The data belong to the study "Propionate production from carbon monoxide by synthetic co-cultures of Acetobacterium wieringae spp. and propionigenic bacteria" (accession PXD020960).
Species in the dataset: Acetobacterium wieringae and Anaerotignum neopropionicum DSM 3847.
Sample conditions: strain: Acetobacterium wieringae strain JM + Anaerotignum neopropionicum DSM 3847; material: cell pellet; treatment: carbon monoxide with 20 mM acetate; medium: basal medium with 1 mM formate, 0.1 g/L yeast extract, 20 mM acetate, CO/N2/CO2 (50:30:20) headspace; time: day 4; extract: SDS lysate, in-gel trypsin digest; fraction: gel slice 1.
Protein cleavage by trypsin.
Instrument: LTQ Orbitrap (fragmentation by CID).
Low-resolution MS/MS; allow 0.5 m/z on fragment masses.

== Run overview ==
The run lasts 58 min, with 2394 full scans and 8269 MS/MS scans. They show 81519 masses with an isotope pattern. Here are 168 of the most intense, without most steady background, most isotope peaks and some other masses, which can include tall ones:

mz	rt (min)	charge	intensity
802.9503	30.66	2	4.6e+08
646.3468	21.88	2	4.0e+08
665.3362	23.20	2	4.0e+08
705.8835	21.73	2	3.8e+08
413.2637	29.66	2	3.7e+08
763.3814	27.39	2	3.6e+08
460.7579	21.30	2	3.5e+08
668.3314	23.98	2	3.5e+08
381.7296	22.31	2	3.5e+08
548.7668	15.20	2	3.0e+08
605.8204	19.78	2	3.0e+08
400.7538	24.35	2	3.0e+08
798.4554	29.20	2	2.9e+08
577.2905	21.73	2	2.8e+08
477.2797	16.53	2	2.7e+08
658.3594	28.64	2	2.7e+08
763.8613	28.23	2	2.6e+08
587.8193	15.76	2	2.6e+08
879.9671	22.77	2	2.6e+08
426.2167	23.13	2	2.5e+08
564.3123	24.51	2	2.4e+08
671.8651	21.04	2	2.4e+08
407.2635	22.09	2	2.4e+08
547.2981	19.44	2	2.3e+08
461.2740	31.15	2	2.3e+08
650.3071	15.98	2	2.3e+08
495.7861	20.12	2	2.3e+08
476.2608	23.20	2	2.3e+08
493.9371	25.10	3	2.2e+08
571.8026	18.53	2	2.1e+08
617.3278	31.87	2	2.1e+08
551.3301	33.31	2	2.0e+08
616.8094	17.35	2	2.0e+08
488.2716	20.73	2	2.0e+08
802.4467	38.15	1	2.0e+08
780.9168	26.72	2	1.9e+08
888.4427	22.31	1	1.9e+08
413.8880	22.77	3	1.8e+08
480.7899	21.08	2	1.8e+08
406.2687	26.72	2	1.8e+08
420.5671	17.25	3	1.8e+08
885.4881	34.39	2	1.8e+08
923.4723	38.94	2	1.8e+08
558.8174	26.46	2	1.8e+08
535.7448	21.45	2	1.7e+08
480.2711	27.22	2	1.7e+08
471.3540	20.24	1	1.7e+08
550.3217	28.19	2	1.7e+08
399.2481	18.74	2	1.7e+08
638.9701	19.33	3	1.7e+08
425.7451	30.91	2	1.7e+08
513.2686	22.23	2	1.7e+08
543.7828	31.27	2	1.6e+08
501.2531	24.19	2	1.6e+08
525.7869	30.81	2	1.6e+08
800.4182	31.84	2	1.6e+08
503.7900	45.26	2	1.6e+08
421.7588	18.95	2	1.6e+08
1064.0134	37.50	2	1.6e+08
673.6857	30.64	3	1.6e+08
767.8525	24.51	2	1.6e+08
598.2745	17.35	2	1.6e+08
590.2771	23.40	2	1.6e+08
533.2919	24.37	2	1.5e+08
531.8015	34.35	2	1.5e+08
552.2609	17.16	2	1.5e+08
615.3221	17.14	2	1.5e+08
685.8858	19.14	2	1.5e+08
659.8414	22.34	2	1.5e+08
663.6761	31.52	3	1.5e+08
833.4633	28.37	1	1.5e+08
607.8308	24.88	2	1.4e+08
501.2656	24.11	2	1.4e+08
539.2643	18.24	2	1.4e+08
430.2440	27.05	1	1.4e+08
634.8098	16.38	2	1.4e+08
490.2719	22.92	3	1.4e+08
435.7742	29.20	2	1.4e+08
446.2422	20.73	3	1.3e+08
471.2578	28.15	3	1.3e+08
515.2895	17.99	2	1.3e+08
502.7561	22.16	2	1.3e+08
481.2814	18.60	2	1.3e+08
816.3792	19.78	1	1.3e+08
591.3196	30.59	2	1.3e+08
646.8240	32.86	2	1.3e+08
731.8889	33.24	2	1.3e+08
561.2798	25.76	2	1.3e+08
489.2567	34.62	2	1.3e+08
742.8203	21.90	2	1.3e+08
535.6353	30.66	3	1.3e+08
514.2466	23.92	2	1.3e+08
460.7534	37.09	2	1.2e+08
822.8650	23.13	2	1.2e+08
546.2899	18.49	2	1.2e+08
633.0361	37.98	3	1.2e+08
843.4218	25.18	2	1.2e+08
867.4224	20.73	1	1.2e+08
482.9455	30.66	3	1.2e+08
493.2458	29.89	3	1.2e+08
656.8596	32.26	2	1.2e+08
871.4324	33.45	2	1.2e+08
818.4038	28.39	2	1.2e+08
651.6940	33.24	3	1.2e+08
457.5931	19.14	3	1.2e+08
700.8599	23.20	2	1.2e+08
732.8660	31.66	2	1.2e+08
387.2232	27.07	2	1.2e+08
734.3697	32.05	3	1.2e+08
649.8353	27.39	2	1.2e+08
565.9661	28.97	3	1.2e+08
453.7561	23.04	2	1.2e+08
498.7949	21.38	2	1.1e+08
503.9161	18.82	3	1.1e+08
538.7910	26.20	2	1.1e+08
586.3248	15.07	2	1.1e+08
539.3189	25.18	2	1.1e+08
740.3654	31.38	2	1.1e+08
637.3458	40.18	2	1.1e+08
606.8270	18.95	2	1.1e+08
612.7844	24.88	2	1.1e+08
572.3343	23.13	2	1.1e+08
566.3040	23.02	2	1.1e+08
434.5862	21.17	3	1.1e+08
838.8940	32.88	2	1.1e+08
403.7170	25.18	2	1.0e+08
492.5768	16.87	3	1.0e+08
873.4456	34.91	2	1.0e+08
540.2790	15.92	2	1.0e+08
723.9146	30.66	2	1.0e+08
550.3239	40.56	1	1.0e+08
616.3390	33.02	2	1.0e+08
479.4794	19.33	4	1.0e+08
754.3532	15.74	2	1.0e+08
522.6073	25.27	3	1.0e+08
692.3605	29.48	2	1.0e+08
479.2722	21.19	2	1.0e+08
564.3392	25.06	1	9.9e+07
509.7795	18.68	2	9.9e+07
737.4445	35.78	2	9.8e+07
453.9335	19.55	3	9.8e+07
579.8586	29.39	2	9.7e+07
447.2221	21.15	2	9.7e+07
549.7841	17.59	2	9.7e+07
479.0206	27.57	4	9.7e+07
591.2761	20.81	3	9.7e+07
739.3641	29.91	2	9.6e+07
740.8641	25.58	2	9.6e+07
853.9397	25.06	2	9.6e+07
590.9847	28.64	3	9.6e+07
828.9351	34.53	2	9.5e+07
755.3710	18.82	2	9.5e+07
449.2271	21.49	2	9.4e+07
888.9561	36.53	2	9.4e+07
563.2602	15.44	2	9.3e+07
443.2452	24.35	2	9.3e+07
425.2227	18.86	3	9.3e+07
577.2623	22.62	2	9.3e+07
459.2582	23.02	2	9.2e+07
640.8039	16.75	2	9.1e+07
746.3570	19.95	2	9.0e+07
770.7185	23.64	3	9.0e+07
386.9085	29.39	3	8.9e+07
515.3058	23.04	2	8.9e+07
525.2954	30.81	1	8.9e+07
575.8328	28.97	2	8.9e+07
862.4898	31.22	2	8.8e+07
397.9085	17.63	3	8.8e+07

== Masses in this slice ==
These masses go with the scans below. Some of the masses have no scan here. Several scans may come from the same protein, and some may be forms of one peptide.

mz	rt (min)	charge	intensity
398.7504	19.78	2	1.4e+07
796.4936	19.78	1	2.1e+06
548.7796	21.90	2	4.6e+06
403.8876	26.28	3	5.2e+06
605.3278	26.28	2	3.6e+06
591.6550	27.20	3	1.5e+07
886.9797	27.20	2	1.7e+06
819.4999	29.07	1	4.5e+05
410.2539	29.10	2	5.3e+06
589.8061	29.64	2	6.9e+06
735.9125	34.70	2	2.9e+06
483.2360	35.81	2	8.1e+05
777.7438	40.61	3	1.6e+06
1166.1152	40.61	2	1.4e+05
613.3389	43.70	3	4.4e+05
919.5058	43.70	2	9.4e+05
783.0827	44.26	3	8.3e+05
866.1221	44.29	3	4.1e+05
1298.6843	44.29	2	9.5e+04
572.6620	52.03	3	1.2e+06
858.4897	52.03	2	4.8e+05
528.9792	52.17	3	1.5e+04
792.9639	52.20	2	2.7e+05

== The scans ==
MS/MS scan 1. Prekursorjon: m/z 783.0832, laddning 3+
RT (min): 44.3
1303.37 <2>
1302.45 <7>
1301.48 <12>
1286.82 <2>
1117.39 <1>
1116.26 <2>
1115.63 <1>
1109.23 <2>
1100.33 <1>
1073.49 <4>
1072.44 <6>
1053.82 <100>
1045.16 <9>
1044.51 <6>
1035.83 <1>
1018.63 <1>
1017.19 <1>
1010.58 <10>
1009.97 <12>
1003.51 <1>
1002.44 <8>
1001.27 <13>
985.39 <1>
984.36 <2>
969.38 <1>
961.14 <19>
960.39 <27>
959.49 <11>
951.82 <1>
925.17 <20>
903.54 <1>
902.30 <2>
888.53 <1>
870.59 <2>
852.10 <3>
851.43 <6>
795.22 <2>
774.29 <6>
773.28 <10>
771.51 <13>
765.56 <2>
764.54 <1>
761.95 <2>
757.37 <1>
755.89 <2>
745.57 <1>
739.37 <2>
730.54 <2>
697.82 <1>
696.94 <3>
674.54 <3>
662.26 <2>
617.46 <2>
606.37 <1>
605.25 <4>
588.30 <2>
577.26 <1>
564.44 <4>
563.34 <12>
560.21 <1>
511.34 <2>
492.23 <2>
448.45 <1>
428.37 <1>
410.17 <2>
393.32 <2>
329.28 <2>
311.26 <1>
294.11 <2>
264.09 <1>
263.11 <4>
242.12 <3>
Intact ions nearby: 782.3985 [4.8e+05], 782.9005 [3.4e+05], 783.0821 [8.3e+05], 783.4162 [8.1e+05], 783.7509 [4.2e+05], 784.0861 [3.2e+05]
Fragment annotation: y3 +VFK at 393.32, y6 +GSH at 674.54, y15(2+) at 851.43, y16(2+) +F at 925.17, y17(2+) +A at 960.39, y18(2+) +V at 1009.97, y19(2+) +S at 1053.82, b2 +LQ at 242.12, y18-H2O(2+) at 1001.27, y19-H2O(2+) at 1044.51, b10-NH3 at 1072.44, b10-NH3 isotope at 1073.49
First choice: LQSVAFLENSQLETLGSHVFK [0.99]
Protein: Leucine-rich repeat protein (LNN31_09625, A0ABY6H9A0)

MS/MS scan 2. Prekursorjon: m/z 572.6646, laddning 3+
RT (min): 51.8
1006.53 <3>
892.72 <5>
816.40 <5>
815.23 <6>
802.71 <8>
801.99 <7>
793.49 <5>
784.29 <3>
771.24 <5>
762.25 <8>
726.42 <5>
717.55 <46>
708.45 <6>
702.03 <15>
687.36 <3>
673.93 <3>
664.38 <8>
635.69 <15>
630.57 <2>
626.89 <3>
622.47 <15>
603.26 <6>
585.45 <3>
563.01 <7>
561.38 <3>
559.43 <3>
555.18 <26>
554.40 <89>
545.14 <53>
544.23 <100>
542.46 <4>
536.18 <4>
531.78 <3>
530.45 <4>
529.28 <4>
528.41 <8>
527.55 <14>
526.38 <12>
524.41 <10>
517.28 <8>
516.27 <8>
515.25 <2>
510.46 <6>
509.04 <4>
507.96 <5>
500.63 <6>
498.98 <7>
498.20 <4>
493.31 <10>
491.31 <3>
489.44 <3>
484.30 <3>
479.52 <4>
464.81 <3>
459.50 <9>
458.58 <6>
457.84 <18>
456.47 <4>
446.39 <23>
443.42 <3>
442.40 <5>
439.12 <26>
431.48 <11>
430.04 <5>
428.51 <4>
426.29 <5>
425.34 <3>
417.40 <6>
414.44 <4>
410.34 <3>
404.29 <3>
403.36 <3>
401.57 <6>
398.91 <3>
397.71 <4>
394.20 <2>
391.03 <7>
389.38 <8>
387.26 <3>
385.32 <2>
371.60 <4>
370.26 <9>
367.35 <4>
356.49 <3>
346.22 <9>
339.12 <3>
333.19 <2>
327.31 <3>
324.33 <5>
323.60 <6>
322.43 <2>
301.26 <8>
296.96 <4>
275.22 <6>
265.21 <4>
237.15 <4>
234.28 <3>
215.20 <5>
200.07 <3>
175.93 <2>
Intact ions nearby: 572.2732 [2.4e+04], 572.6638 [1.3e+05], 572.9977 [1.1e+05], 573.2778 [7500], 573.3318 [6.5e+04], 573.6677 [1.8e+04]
Fragment annotation: y3 +TIR at 389.38, y4 +G at 446.39, y5 +L at 559.43, y7 +DQ at 802.71, b2 +TY at 265.21, b9(2+) at 457.84, y14-H2O(2+) at 717.55
First choice: TYAPVAVLVDQLGTIR [0.99]
Protein: Leucine-rich repeat protein (LNN31_09625, A0ABY6H9A0)

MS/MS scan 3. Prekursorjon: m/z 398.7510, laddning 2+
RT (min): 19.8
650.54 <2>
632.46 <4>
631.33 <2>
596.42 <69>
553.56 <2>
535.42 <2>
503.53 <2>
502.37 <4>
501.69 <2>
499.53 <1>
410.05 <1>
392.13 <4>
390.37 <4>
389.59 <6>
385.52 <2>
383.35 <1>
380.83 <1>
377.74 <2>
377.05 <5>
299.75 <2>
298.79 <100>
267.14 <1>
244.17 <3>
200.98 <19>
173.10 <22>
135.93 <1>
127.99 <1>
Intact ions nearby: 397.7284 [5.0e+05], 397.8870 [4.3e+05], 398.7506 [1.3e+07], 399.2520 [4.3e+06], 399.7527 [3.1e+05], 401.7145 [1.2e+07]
Fragment annotation: y2 +PK at 244.17, y6 at 596.42, y6(2+) at 298.79, b7-H2O at 632.46, a2 at 173.10, y4(2+) or b2 at 200.98
First choice: SLPVGVPK [0.98]
Protein: Tm-1-like ATP-binding domain-containing protein (ACWI_08340, A0A1F2PK02)

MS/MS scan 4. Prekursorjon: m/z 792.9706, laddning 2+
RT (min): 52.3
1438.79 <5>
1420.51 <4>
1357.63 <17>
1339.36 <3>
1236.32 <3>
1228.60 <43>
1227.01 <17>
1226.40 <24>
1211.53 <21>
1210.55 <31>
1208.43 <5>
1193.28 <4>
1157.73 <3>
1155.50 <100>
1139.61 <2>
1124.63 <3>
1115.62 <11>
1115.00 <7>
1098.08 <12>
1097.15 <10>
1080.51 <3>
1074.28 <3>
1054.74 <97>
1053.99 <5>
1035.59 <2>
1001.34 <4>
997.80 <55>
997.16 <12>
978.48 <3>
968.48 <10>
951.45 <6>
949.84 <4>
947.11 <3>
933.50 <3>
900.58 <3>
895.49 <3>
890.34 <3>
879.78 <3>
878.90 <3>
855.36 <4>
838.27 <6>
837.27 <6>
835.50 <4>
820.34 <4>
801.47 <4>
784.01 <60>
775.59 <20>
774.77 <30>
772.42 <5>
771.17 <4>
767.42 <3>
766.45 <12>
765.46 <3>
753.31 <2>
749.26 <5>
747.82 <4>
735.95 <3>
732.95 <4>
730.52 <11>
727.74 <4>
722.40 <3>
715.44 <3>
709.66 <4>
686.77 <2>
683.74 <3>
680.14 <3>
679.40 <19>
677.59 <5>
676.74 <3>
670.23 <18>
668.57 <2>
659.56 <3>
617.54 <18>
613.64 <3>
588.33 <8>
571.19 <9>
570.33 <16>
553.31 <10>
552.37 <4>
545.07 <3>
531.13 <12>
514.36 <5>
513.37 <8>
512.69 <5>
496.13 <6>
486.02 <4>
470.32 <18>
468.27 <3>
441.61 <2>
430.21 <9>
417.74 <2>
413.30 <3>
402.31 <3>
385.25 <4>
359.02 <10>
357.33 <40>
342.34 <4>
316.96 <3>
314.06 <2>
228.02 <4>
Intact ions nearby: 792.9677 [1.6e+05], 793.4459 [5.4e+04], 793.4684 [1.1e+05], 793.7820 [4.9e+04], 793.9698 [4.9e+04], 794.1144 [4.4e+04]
Fragment annotation: y3 +PLK at 357.33, y4 +L at 470.32, y5 +F at 617.54, y6 +L at 730.52, y7 +A at 801.47, y8 +V at 900.58, y9 +P at 997.80, y10 +G at 1054.74, y11 +T at 1155.50, y12 +A at 1227.01, y13 +M at 1357.63, y13(2+) at 679.40, b2 +LN at 228.02, b3 +M at 359.02, b4 +A at 430.21, b5 +T at 531.13, b6 +G at 588.33, b9 +PVA at 855.36, b10 +L at 968.48, b11 +F at 1115.62, b12 +L at 1228.60, b14 +PL at 1438.79, b4-NH3 at 413.30, b5-H2O at 513.37, b6-H2O at 570.33, b8-H2O at 766.45, b10-NH3 at 951.45, b12-H2O at 1210.55, a4 at 402.31, prec-H2O(2+) at 784.01, b12-H2O isotope at 1211.53
First choice: LNMATGPVALFLPLK [0.90]
Protein: Tm-1-like ATP-binding domain-containing protein (ACWI_08340, A0A1F2PK02)

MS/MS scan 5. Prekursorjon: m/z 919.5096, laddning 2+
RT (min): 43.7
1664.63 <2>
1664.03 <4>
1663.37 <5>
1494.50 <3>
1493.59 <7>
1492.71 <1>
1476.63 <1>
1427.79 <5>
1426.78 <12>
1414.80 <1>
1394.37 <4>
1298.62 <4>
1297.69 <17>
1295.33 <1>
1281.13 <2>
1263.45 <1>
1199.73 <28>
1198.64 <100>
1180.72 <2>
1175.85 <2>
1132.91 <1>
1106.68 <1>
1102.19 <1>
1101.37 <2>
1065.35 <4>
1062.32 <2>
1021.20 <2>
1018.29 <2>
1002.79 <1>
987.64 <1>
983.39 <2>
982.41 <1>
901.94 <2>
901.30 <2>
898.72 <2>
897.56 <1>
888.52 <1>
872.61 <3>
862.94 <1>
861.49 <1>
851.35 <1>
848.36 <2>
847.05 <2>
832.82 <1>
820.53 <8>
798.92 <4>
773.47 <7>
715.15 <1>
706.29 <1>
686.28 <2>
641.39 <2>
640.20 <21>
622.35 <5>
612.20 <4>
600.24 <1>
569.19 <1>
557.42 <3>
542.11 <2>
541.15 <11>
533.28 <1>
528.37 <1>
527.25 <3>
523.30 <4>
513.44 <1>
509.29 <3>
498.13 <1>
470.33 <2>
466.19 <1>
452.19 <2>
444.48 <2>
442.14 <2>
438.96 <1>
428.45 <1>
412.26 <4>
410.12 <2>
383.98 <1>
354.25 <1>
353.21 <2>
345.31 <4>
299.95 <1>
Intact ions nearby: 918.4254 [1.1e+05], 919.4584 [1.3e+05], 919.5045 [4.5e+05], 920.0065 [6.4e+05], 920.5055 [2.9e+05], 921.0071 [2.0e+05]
Fragment annotation: y3 +GLR at 345.31, y4 +V at 444.48, y5 +I at 557.42, y7 +SE at 773.47, y8 +V at 872.61, y11 +PND at 1198.64, y12 +V at 1297.69, y13 +E at 1426.78, y15(2+) +GI at 798.92, b5 at 412.26, b6 +E at 541.15, b7 +V at 640.20, b15 at 1493.59, b17 +GL at 1664.03, b6-H2O at 523.30, b7-H2O at 622.35, a7 at 612.20, b6 isotope at 542.11, b7 isotope at 641.39, y11 isotope at 1199.73, y12 isotope at 1298.62, y13 isotope at 1427.79, b15 isotope at 1494.50
First choice: AAVGIEVPNDVSEIVGLR [0.99]
Protein: DNA translocase FtsK (LNN31_09255, A0ABY6HJW0)

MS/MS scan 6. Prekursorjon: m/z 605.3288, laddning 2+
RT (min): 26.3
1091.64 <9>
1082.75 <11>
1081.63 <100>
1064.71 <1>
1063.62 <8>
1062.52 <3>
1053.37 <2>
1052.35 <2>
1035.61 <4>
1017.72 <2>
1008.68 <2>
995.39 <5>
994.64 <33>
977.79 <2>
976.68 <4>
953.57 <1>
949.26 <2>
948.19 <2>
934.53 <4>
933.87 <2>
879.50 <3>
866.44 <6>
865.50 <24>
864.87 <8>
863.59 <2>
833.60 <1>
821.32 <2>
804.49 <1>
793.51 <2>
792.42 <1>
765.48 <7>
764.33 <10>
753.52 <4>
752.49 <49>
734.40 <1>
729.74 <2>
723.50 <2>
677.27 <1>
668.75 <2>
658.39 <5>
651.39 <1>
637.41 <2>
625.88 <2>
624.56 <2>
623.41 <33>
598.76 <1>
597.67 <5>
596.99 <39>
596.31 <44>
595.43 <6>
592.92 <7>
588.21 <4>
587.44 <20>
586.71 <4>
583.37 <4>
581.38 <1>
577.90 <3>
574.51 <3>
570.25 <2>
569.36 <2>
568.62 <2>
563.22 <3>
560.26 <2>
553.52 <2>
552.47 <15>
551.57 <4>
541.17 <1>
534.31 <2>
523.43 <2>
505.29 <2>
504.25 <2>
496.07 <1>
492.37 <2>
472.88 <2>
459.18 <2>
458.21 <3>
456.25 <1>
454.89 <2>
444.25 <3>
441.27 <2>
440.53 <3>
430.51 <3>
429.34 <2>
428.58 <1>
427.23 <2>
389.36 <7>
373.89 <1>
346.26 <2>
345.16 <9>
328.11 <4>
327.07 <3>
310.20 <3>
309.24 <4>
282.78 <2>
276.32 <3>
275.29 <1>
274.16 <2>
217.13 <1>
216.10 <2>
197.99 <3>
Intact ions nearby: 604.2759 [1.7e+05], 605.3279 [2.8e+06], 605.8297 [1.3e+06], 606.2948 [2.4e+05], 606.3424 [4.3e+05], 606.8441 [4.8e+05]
Fragment annotation: y2 +TR at 276.32, y3 +L at 389.36, y4 +Y at 552.47, y5 +A at 623.41, y6 +E at 752.49, y7 +L at 865.50, y8 +E at 994.64, y9 +S at 1081.63, b3 +KSE at 345.16, b5 +LE at 587.44, b6 +A at 658.39, b8 +YL at 934.53, b9 +T at 1035.61, y8-H2O at 976.68, y9-H2O at 1063.62, b4-NH3 at 441.27, b5-H2O at 569.36, prec-H2O(2+) at 596.31, y4 isotope at 553.52, y5 isotope at 624.56, y6 isotope at 753.52, y7 isotope at 866.44, y8-H2O isotope at 977.79, y9-H2O isotope at 1064.71, y9 isotope at 1082.75
First choice: KSELEAYLTR [0.99]
Protein: Threonine--tRNA ligase (thrZ, A0A1F2PGB1)

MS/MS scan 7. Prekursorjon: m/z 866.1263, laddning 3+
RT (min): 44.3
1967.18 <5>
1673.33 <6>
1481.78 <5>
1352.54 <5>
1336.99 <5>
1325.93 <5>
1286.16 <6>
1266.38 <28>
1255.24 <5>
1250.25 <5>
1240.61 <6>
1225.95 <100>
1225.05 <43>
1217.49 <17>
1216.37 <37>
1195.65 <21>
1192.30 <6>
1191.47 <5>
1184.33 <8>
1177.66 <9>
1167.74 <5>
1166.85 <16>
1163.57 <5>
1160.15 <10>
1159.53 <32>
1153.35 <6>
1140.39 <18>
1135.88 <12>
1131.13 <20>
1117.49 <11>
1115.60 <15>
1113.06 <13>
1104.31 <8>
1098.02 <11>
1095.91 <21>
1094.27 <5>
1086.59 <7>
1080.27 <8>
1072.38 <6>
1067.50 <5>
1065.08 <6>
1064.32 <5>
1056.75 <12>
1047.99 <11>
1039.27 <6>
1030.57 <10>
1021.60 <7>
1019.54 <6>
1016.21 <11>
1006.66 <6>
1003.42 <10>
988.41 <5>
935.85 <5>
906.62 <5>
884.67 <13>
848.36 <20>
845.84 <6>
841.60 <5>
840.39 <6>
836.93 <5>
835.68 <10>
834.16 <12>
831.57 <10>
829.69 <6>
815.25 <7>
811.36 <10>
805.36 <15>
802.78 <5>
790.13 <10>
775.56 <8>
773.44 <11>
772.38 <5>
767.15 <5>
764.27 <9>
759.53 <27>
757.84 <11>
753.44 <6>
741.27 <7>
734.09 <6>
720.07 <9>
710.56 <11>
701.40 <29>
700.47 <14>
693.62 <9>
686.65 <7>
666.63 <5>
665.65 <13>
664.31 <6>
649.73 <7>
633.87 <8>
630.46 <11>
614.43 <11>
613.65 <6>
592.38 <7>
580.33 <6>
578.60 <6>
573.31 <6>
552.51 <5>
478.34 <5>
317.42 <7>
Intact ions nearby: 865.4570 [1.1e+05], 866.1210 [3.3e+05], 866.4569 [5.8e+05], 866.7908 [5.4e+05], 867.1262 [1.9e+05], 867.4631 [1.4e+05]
Fragment annotation: y3 +AVK at 317.42, y6 +ANQ at 630.46, y7 +E at 759.53, y10 +NEL at 1115.60, y13(2+) +ASQ at 701.40, y14(2+) +L at 757.84, y19(2+) at 1056.75, y20(2+) +I at 1113.06, b7 at 840.39, b10 +ELL at 1195.65, b11(2+) +A at 633.87, b13 +SQ at 1481.78, b17 at 1967.18, b18(2+) +A at 1019.54, b22(2+) at 1225.95, y20-H2O(2+) at 1104.31, b5-H2O at 580.33, b22-H2O(2+) at 1216.37, y21(2+) or b10-H2O at 1177.66
First choice: ELEILQNELLASQNELEANQAVK [0.99]
Protein: Leucine-rich repeat protein (LNN31_09625, A0ABY6H9A0)

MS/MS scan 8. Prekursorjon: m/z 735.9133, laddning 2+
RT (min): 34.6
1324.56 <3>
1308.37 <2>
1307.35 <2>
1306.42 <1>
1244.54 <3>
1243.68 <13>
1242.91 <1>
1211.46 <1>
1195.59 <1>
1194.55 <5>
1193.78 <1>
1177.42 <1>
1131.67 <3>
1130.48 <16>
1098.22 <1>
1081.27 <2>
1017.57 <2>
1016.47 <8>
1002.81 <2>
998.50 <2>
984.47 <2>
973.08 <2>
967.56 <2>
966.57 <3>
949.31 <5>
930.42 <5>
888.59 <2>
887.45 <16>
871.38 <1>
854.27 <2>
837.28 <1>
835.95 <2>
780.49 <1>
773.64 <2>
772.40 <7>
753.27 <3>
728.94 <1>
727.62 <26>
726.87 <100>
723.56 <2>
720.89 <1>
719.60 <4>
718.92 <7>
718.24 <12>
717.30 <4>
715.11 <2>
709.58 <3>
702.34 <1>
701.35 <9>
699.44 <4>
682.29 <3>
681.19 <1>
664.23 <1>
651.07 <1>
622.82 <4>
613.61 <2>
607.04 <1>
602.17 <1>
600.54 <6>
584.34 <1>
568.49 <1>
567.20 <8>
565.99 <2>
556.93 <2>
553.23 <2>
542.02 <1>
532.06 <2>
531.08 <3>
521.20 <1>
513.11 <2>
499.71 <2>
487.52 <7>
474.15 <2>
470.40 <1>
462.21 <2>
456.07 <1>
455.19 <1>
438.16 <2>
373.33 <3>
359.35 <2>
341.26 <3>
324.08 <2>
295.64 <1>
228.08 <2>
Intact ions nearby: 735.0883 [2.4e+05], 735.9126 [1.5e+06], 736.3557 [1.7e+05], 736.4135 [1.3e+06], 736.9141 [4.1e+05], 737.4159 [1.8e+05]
Fragment annotation: y3 +LLK at 373.33, y4 +N at 487.52, y5 +L at 600.54, y6 +T at 701.35, y7 +A at 772.40, y8 +D at 887.45, y9 +E at 1016.47, y10 +N at 1130.48, y11 +I at 1243.68, b2 +QV at 228.08, b3 +I at 341.26, b6 +NED at 699.44, b5-NH3 at 567.20, b6-NH3 at 682.29, b7-NH3 at 753.27, b8-NH3 at 854.27, b9-H2O at 966.57, b11-NH3 at 1194.55, prec-H2O(2+) at 726.87, y6 isotope at 702.34, y8 isotope at 888.59, b9-H2O isotope at 967.56, y9 isotope at 1017.57, y10 isotope at 1131.67, b11-NH3 isotope at 1195.59, y11 isotope at 1244.54
First choice: QVINEDATLNLLK [0.99]
Protein: Threonine--tRNA ligase (thrZ, A0A1F2PGB1)

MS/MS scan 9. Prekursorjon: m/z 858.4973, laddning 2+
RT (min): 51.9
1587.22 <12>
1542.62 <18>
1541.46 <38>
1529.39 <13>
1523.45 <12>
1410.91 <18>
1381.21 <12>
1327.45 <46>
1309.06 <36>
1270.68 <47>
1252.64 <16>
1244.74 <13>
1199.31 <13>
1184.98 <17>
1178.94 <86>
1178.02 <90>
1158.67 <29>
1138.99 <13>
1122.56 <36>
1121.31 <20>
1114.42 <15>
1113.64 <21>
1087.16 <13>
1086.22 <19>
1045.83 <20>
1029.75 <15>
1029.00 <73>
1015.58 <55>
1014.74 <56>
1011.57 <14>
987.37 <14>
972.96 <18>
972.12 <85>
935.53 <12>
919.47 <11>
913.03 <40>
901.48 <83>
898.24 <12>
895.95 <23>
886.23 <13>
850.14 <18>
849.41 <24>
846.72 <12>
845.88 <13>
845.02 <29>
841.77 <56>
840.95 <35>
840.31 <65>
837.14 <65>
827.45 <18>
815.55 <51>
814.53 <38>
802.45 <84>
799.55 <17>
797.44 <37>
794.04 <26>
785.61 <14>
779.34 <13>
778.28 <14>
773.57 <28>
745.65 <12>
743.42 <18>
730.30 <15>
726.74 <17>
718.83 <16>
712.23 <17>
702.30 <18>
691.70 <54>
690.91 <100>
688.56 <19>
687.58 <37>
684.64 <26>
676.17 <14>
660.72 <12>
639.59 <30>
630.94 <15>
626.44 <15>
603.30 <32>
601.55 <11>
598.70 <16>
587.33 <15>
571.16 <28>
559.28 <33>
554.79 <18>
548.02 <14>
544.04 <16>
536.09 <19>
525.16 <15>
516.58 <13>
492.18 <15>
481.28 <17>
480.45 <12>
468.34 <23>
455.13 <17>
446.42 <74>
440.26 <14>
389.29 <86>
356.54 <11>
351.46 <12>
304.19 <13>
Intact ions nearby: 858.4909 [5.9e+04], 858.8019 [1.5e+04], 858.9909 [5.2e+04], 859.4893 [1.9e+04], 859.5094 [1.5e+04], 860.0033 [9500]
The same neutral mass as scan 2, in a different charge state and at about the same time. Recurring here: scan 2's y3, y4, y5 and y7.
Fragment annotation: y3 +TIR at 389.29, y4 +G at 446.42, y5 +L at 559.28, y6 +Q at 687.58, y7 +D at 802.45, y8 +V at 901.48, y9 +L at 1014.74, y10 +V at 1113.64, y13(2+) +PVA at 690.91, y14(2+) +A at 726.74, b6 at 603.30, b7 +V at 702.30, b8 +L at 815.55, b12 at 1270.68, b8-H2O at 797.44, b10-H2O at 1011.57, b12-H2O at 1252.64, b14-H2O at 1410.91, prec-H2O(2+) at 849.41, y6 isotope at 688.56
First choice: TYAPVAVLVDQLGTIR [0.90]
Protein: Leucine-rich repeat protein (LNN31_09625, A0ABY6H9A0)

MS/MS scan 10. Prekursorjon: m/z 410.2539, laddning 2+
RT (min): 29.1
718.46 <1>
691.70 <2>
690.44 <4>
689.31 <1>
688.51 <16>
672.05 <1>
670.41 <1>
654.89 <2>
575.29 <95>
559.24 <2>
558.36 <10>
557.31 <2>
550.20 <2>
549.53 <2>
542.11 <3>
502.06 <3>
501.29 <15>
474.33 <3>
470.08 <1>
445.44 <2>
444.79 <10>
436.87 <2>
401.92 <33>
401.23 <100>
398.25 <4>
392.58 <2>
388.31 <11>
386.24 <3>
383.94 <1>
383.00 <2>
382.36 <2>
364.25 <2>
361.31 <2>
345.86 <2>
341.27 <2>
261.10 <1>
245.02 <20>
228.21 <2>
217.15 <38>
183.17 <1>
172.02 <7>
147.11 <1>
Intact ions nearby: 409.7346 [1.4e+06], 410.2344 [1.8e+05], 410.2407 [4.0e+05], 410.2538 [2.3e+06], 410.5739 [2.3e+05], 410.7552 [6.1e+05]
Fragment annotation: y4 at 474.33, y5 +T at 575.29, y6 +I at 688.51, b2 +MI at 245.02, y5-NH3 at 558.36, b5-H2O at 542.11, a2 at 217.15, prec-H2O(2+) at 401.23, y5-NH3 isotope at 559.24, y6 isotope at 689.31
First choice: MITITLK [0.99]
Protein: Threonine--tRNA ligase (thrZ, A0A1F2PGB1)

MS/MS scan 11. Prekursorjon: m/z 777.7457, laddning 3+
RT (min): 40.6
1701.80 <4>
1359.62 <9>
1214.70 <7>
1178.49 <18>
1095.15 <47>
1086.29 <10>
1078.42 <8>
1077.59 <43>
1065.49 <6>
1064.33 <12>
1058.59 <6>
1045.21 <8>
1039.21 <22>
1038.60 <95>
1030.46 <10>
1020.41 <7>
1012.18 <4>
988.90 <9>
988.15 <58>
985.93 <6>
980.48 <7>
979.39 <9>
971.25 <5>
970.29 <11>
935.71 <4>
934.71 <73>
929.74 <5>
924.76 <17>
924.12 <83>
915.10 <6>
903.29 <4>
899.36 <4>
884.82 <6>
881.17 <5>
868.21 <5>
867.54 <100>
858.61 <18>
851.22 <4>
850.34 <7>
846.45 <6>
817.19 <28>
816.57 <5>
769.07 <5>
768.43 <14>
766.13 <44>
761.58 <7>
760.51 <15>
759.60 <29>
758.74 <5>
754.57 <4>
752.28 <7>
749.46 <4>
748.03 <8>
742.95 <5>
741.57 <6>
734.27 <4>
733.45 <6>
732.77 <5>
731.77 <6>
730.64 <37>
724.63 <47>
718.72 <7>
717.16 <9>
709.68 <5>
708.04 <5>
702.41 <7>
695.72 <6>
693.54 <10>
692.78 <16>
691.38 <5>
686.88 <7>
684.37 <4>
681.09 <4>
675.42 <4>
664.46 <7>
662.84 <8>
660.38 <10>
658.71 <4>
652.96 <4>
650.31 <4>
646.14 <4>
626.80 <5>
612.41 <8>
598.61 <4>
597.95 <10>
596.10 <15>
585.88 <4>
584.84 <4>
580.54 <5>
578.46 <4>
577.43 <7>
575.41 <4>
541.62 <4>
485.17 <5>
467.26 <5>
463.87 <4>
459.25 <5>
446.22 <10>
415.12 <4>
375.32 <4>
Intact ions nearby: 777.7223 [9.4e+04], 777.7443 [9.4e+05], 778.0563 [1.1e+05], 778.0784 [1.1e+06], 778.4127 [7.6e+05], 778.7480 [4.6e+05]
Fragment annotation: y3 +LSR at 375.32, y7 at 846.45, y10(2+) +TSR at 596.10, y11(2+) +E at 660.38, y12(2+) +L at 717.16, y14(2+) +AE at 817.19, y15(2+) +T at 867.54, y16(2+) +I at 924.12, y17(2+) +Q at 988.15, y18(2+) +T at 1038.60, y18(3+) at 692.78, y19(2+) +L at 1095.15, y19(3+) at 730.64, b5 at 485.17, b9 at 899.36, y15-H2O(2+) at 858.61, y19-H2O(2+) at 1086.29, b5-H2O at 467.26, b18(2+) or y17-H2O(2+) at 979.39
First choice: AALTQITAELETSRQDLDLSR [0.99]
Protein: Leucine-rich repeat protein (LNN31_09625, A0ABY6H9A0)

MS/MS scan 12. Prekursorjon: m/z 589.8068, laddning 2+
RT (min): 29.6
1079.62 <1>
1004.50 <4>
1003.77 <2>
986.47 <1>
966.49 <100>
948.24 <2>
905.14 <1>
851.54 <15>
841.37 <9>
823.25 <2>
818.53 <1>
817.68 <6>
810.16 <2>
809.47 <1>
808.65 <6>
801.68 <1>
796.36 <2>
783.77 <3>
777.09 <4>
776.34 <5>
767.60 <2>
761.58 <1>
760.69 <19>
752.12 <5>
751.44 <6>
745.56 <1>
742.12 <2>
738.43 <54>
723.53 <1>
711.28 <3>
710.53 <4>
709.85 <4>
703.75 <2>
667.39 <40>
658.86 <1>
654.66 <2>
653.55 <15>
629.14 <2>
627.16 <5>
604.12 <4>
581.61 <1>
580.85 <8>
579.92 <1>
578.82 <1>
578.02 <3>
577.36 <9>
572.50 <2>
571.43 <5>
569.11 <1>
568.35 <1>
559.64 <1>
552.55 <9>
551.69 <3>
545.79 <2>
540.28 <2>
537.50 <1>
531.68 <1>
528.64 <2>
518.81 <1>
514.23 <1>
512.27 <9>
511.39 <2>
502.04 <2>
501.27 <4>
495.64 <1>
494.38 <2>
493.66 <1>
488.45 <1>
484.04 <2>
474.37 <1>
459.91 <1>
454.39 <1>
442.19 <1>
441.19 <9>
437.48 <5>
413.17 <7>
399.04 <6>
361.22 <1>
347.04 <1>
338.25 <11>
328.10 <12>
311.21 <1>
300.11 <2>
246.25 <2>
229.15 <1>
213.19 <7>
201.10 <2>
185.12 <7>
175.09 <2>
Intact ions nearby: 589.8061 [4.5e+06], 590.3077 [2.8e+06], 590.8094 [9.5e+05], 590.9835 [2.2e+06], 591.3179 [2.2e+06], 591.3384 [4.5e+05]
Fragment annotation: y2 +YR at 338.25, y3 +V at 437.48, y4 +D at 552.55, y5 +D at 667.39, y6 +A at 738.43, y7 +L at 851.54, y8 +D at 966.49, b2 +VI at 213.19, b3 +D at 328.10, b4 +L at 441.19, b5 +A at 512.27, b8 +DDV at 841.37, b9 +Y at 1004.50, a2 at 185.12, a4 at 413.17, prec-H2O(2+) at 580.85, b4 isotope at 442.19
First choice: VIDLADDVYR [0.99]
Protein: Threonine--tRNA ligase (thrZ, A0A1F2PGB1)

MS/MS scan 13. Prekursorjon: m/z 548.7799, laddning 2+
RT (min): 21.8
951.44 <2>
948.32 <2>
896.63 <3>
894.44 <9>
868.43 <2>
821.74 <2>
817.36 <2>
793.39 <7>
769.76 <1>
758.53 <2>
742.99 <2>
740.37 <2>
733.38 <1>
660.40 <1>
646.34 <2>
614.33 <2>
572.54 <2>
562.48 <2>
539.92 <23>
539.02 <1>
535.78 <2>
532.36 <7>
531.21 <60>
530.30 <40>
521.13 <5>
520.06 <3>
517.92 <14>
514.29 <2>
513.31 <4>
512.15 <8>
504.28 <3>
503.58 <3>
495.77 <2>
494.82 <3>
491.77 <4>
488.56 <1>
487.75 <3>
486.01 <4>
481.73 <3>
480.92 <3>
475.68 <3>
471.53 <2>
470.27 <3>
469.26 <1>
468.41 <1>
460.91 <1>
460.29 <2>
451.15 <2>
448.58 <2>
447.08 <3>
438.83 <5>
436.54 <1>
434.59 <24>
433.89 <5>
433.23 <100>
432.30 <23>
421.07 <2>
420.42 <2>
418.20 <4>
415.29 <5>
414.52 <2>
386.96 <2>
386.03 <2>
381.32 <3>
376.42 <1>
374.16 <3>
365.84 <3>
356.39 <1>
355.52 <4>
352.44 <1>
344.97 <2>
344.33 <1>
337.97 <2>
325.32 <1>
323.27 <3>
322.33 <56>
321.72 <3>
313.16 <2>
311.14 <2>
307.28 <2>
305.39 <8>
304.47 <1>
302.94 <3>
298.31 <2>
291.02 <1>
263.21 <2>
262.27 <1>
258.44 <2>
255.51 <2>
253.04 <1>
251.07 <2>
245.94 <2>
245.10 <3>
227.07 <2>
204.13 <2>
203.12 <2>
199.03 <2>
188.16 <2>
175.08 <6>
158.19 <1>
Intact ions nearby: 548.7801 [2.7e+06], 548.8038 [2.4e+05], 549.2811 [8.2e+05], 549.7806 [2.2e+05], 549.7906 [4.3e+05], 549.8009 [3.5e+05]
Fragment annotation: nothing assigned
First choice: no confident match

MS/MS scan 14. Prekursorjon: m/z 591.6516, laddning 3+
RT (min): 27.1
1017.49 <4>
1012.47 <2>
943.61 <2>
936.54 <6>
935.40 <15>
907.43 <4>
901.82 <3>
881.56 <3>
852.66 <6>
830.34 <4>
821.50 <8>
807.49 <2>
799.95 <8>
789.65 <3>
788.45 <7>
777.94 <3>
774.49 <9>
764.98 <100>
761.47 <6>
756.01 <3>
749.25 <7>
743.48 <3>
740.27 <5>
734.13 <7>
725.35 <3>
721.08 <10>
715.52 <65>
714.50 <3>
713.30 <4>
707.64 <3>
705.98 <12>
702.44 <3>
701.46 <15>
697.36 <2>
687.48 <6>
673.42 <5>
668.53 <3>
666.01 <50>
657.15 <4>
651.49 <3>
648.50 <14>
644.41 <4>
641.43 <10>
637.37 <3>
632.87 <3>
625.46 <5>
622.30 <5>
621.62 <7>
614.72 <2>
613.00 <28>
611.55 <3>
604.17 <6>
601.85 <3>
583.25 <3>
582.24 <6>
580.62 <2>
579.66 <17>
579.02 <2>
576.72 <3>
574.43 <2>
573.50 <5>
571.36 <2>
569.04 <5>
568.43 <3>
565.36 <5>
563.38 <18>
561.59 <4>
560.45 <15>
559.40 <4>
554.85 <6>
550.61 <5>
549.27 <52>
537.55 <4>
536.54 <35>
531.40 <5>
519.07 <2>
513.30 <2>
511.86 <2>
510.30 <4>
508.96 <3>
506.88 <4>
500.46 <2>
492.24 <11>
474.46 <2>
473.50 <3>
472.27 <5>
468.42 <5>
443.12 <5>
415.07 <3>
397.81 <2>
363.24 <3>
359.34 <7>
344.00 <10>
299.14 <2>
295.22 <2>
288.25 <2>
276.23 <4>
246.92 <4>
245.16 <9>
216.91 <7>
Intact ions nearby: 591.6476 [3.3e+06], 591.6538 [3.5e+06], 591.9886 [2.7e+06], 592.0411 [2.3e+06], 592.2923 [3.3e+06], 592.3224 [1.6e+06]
Fragment annotation: y2 +LR at 288.25, y3 +A at 359.34, y6 +GDL at 644.41, y7 +G at 701.46, y11(2+) at 579.66, y13(2+) +GD at 666.01, y14(2+) +V at 715.52, y15(2+) +V at 764.98, y16(2+) +L at 821.50, b2 +ML at 245.16, b3 +V at 344.00, b5 +VG at 500.46, b9 at 943.61, b10(2+) +E at 536.54, y7 isotope at 702.44
First choice: MLVVGDKEAEGGDLALR [0.90]
Protein: Threonine--tRNA ligase (thrZ, A0A1F2PGB1)

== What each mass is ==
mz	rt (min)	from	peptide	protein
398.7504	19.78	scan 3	SLPVGVPK	Tm-1-like ATP-binding domain-containing protein (A0A1F2PK02)
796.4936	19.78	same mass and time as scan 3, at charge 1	SLPVGVPK	Tm-1-like ATP-binding domain-containing protein (A0A1F2PK02)
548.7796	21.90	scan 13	unknown	-
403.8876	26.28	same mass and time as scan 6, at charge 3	KSELEAYLTR	thrZ
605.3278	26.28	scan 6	KSELEAYLTR	thrZ
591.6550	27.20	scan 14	MLVVGDKEAEGGDLALR	thrZ
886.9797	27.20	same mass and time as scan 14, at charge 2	MLVVGDKEAEGGDLALR	thrZ
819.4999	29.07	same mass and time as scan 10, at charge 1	MITITLK	thrZ
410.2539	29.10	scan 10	MITITLK	thrZ
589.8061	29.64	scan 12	VIDLADDVYR	thrZ
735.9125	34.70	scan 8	QVINEDATLNLLK	thrZ
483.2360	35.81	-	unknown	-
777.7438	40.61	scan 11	AALTQITAELETSRQDLDLSR	Leucine-rich repeat protein (A0ABY6H9A0)
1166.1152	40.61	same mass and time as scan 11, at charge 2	AALTQITAELETSRQDLDLSR	Leucine-rich repeat protein (A0ABY6H9A0)
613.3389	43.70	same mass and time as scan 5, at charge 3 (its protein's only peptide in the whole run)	AAVGIEVPNDVSEIVGLR	DNA translocase FtsK (A0ABY6HJW0) (rests on one peptide)
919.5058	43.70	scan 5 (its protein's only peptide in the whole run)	AAVGIEVPNDVSEIVGLR	DNA translocase FtsK (A0ABY6HJW0) (rests on one peptide)
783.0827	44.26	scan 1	LQSVAFLENSQLETLGSHVFK	Leucine-rich repeat protein (A0ABY6H9A0)
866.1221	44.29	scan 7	ELEILQNELLASQNELEANQAVK	Leucine-rich repeat protein (A0ABY6H9A0)
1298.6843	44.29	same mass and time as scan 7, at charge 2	ELEILQNELLASQNELEANQAVK	Leucine-rich repeat protein (A0ABY6H9A0)
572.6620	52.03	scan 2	TYAPVAVLVDQLGTIR	Leucine-rich repeat protein (A0ABY6H9A0)
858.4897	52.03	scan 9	TYAPVAVLVDQLGTIR	Leucine-rich repeat protein (A0ABY6H9A0)
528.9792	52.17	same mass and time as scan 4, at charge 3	LNMATGPVALFLPLK	Tm-1-like ATP-binding domain-containing protein (A0A1F2PK02)
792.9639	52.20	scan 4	LNMATGPVALFLPLK	Tm-1-like ATP-binding domain-containing protein (A0A1F2PK02)

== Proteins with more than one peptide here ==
- Scans 1, 2, 7, 9 and 11: 4 peptides of Leucine-rich repeat protein (LNN31_09625, A0ABY6H9A0). These scans cover residues 60-75, 199-219, 249-271 and 530-550 of its 627 residues.
- Scans 3 and 4: 2 peptides of Tm-1-like ATP-binding domain-containing protein (ACWI_08340, A0A1F2PK02). These scans cover residues 115-122 and 327-341 of its 405 residues.
- Scans 6, 8, 10, 12 and 14: 5 peptides of Threonine--tRNA ligase (thrZ, A0A1F2PGB1). These scans cover residues 1-7, 49-61, 225-234, 399-408 and 591-607 of its 638 residues.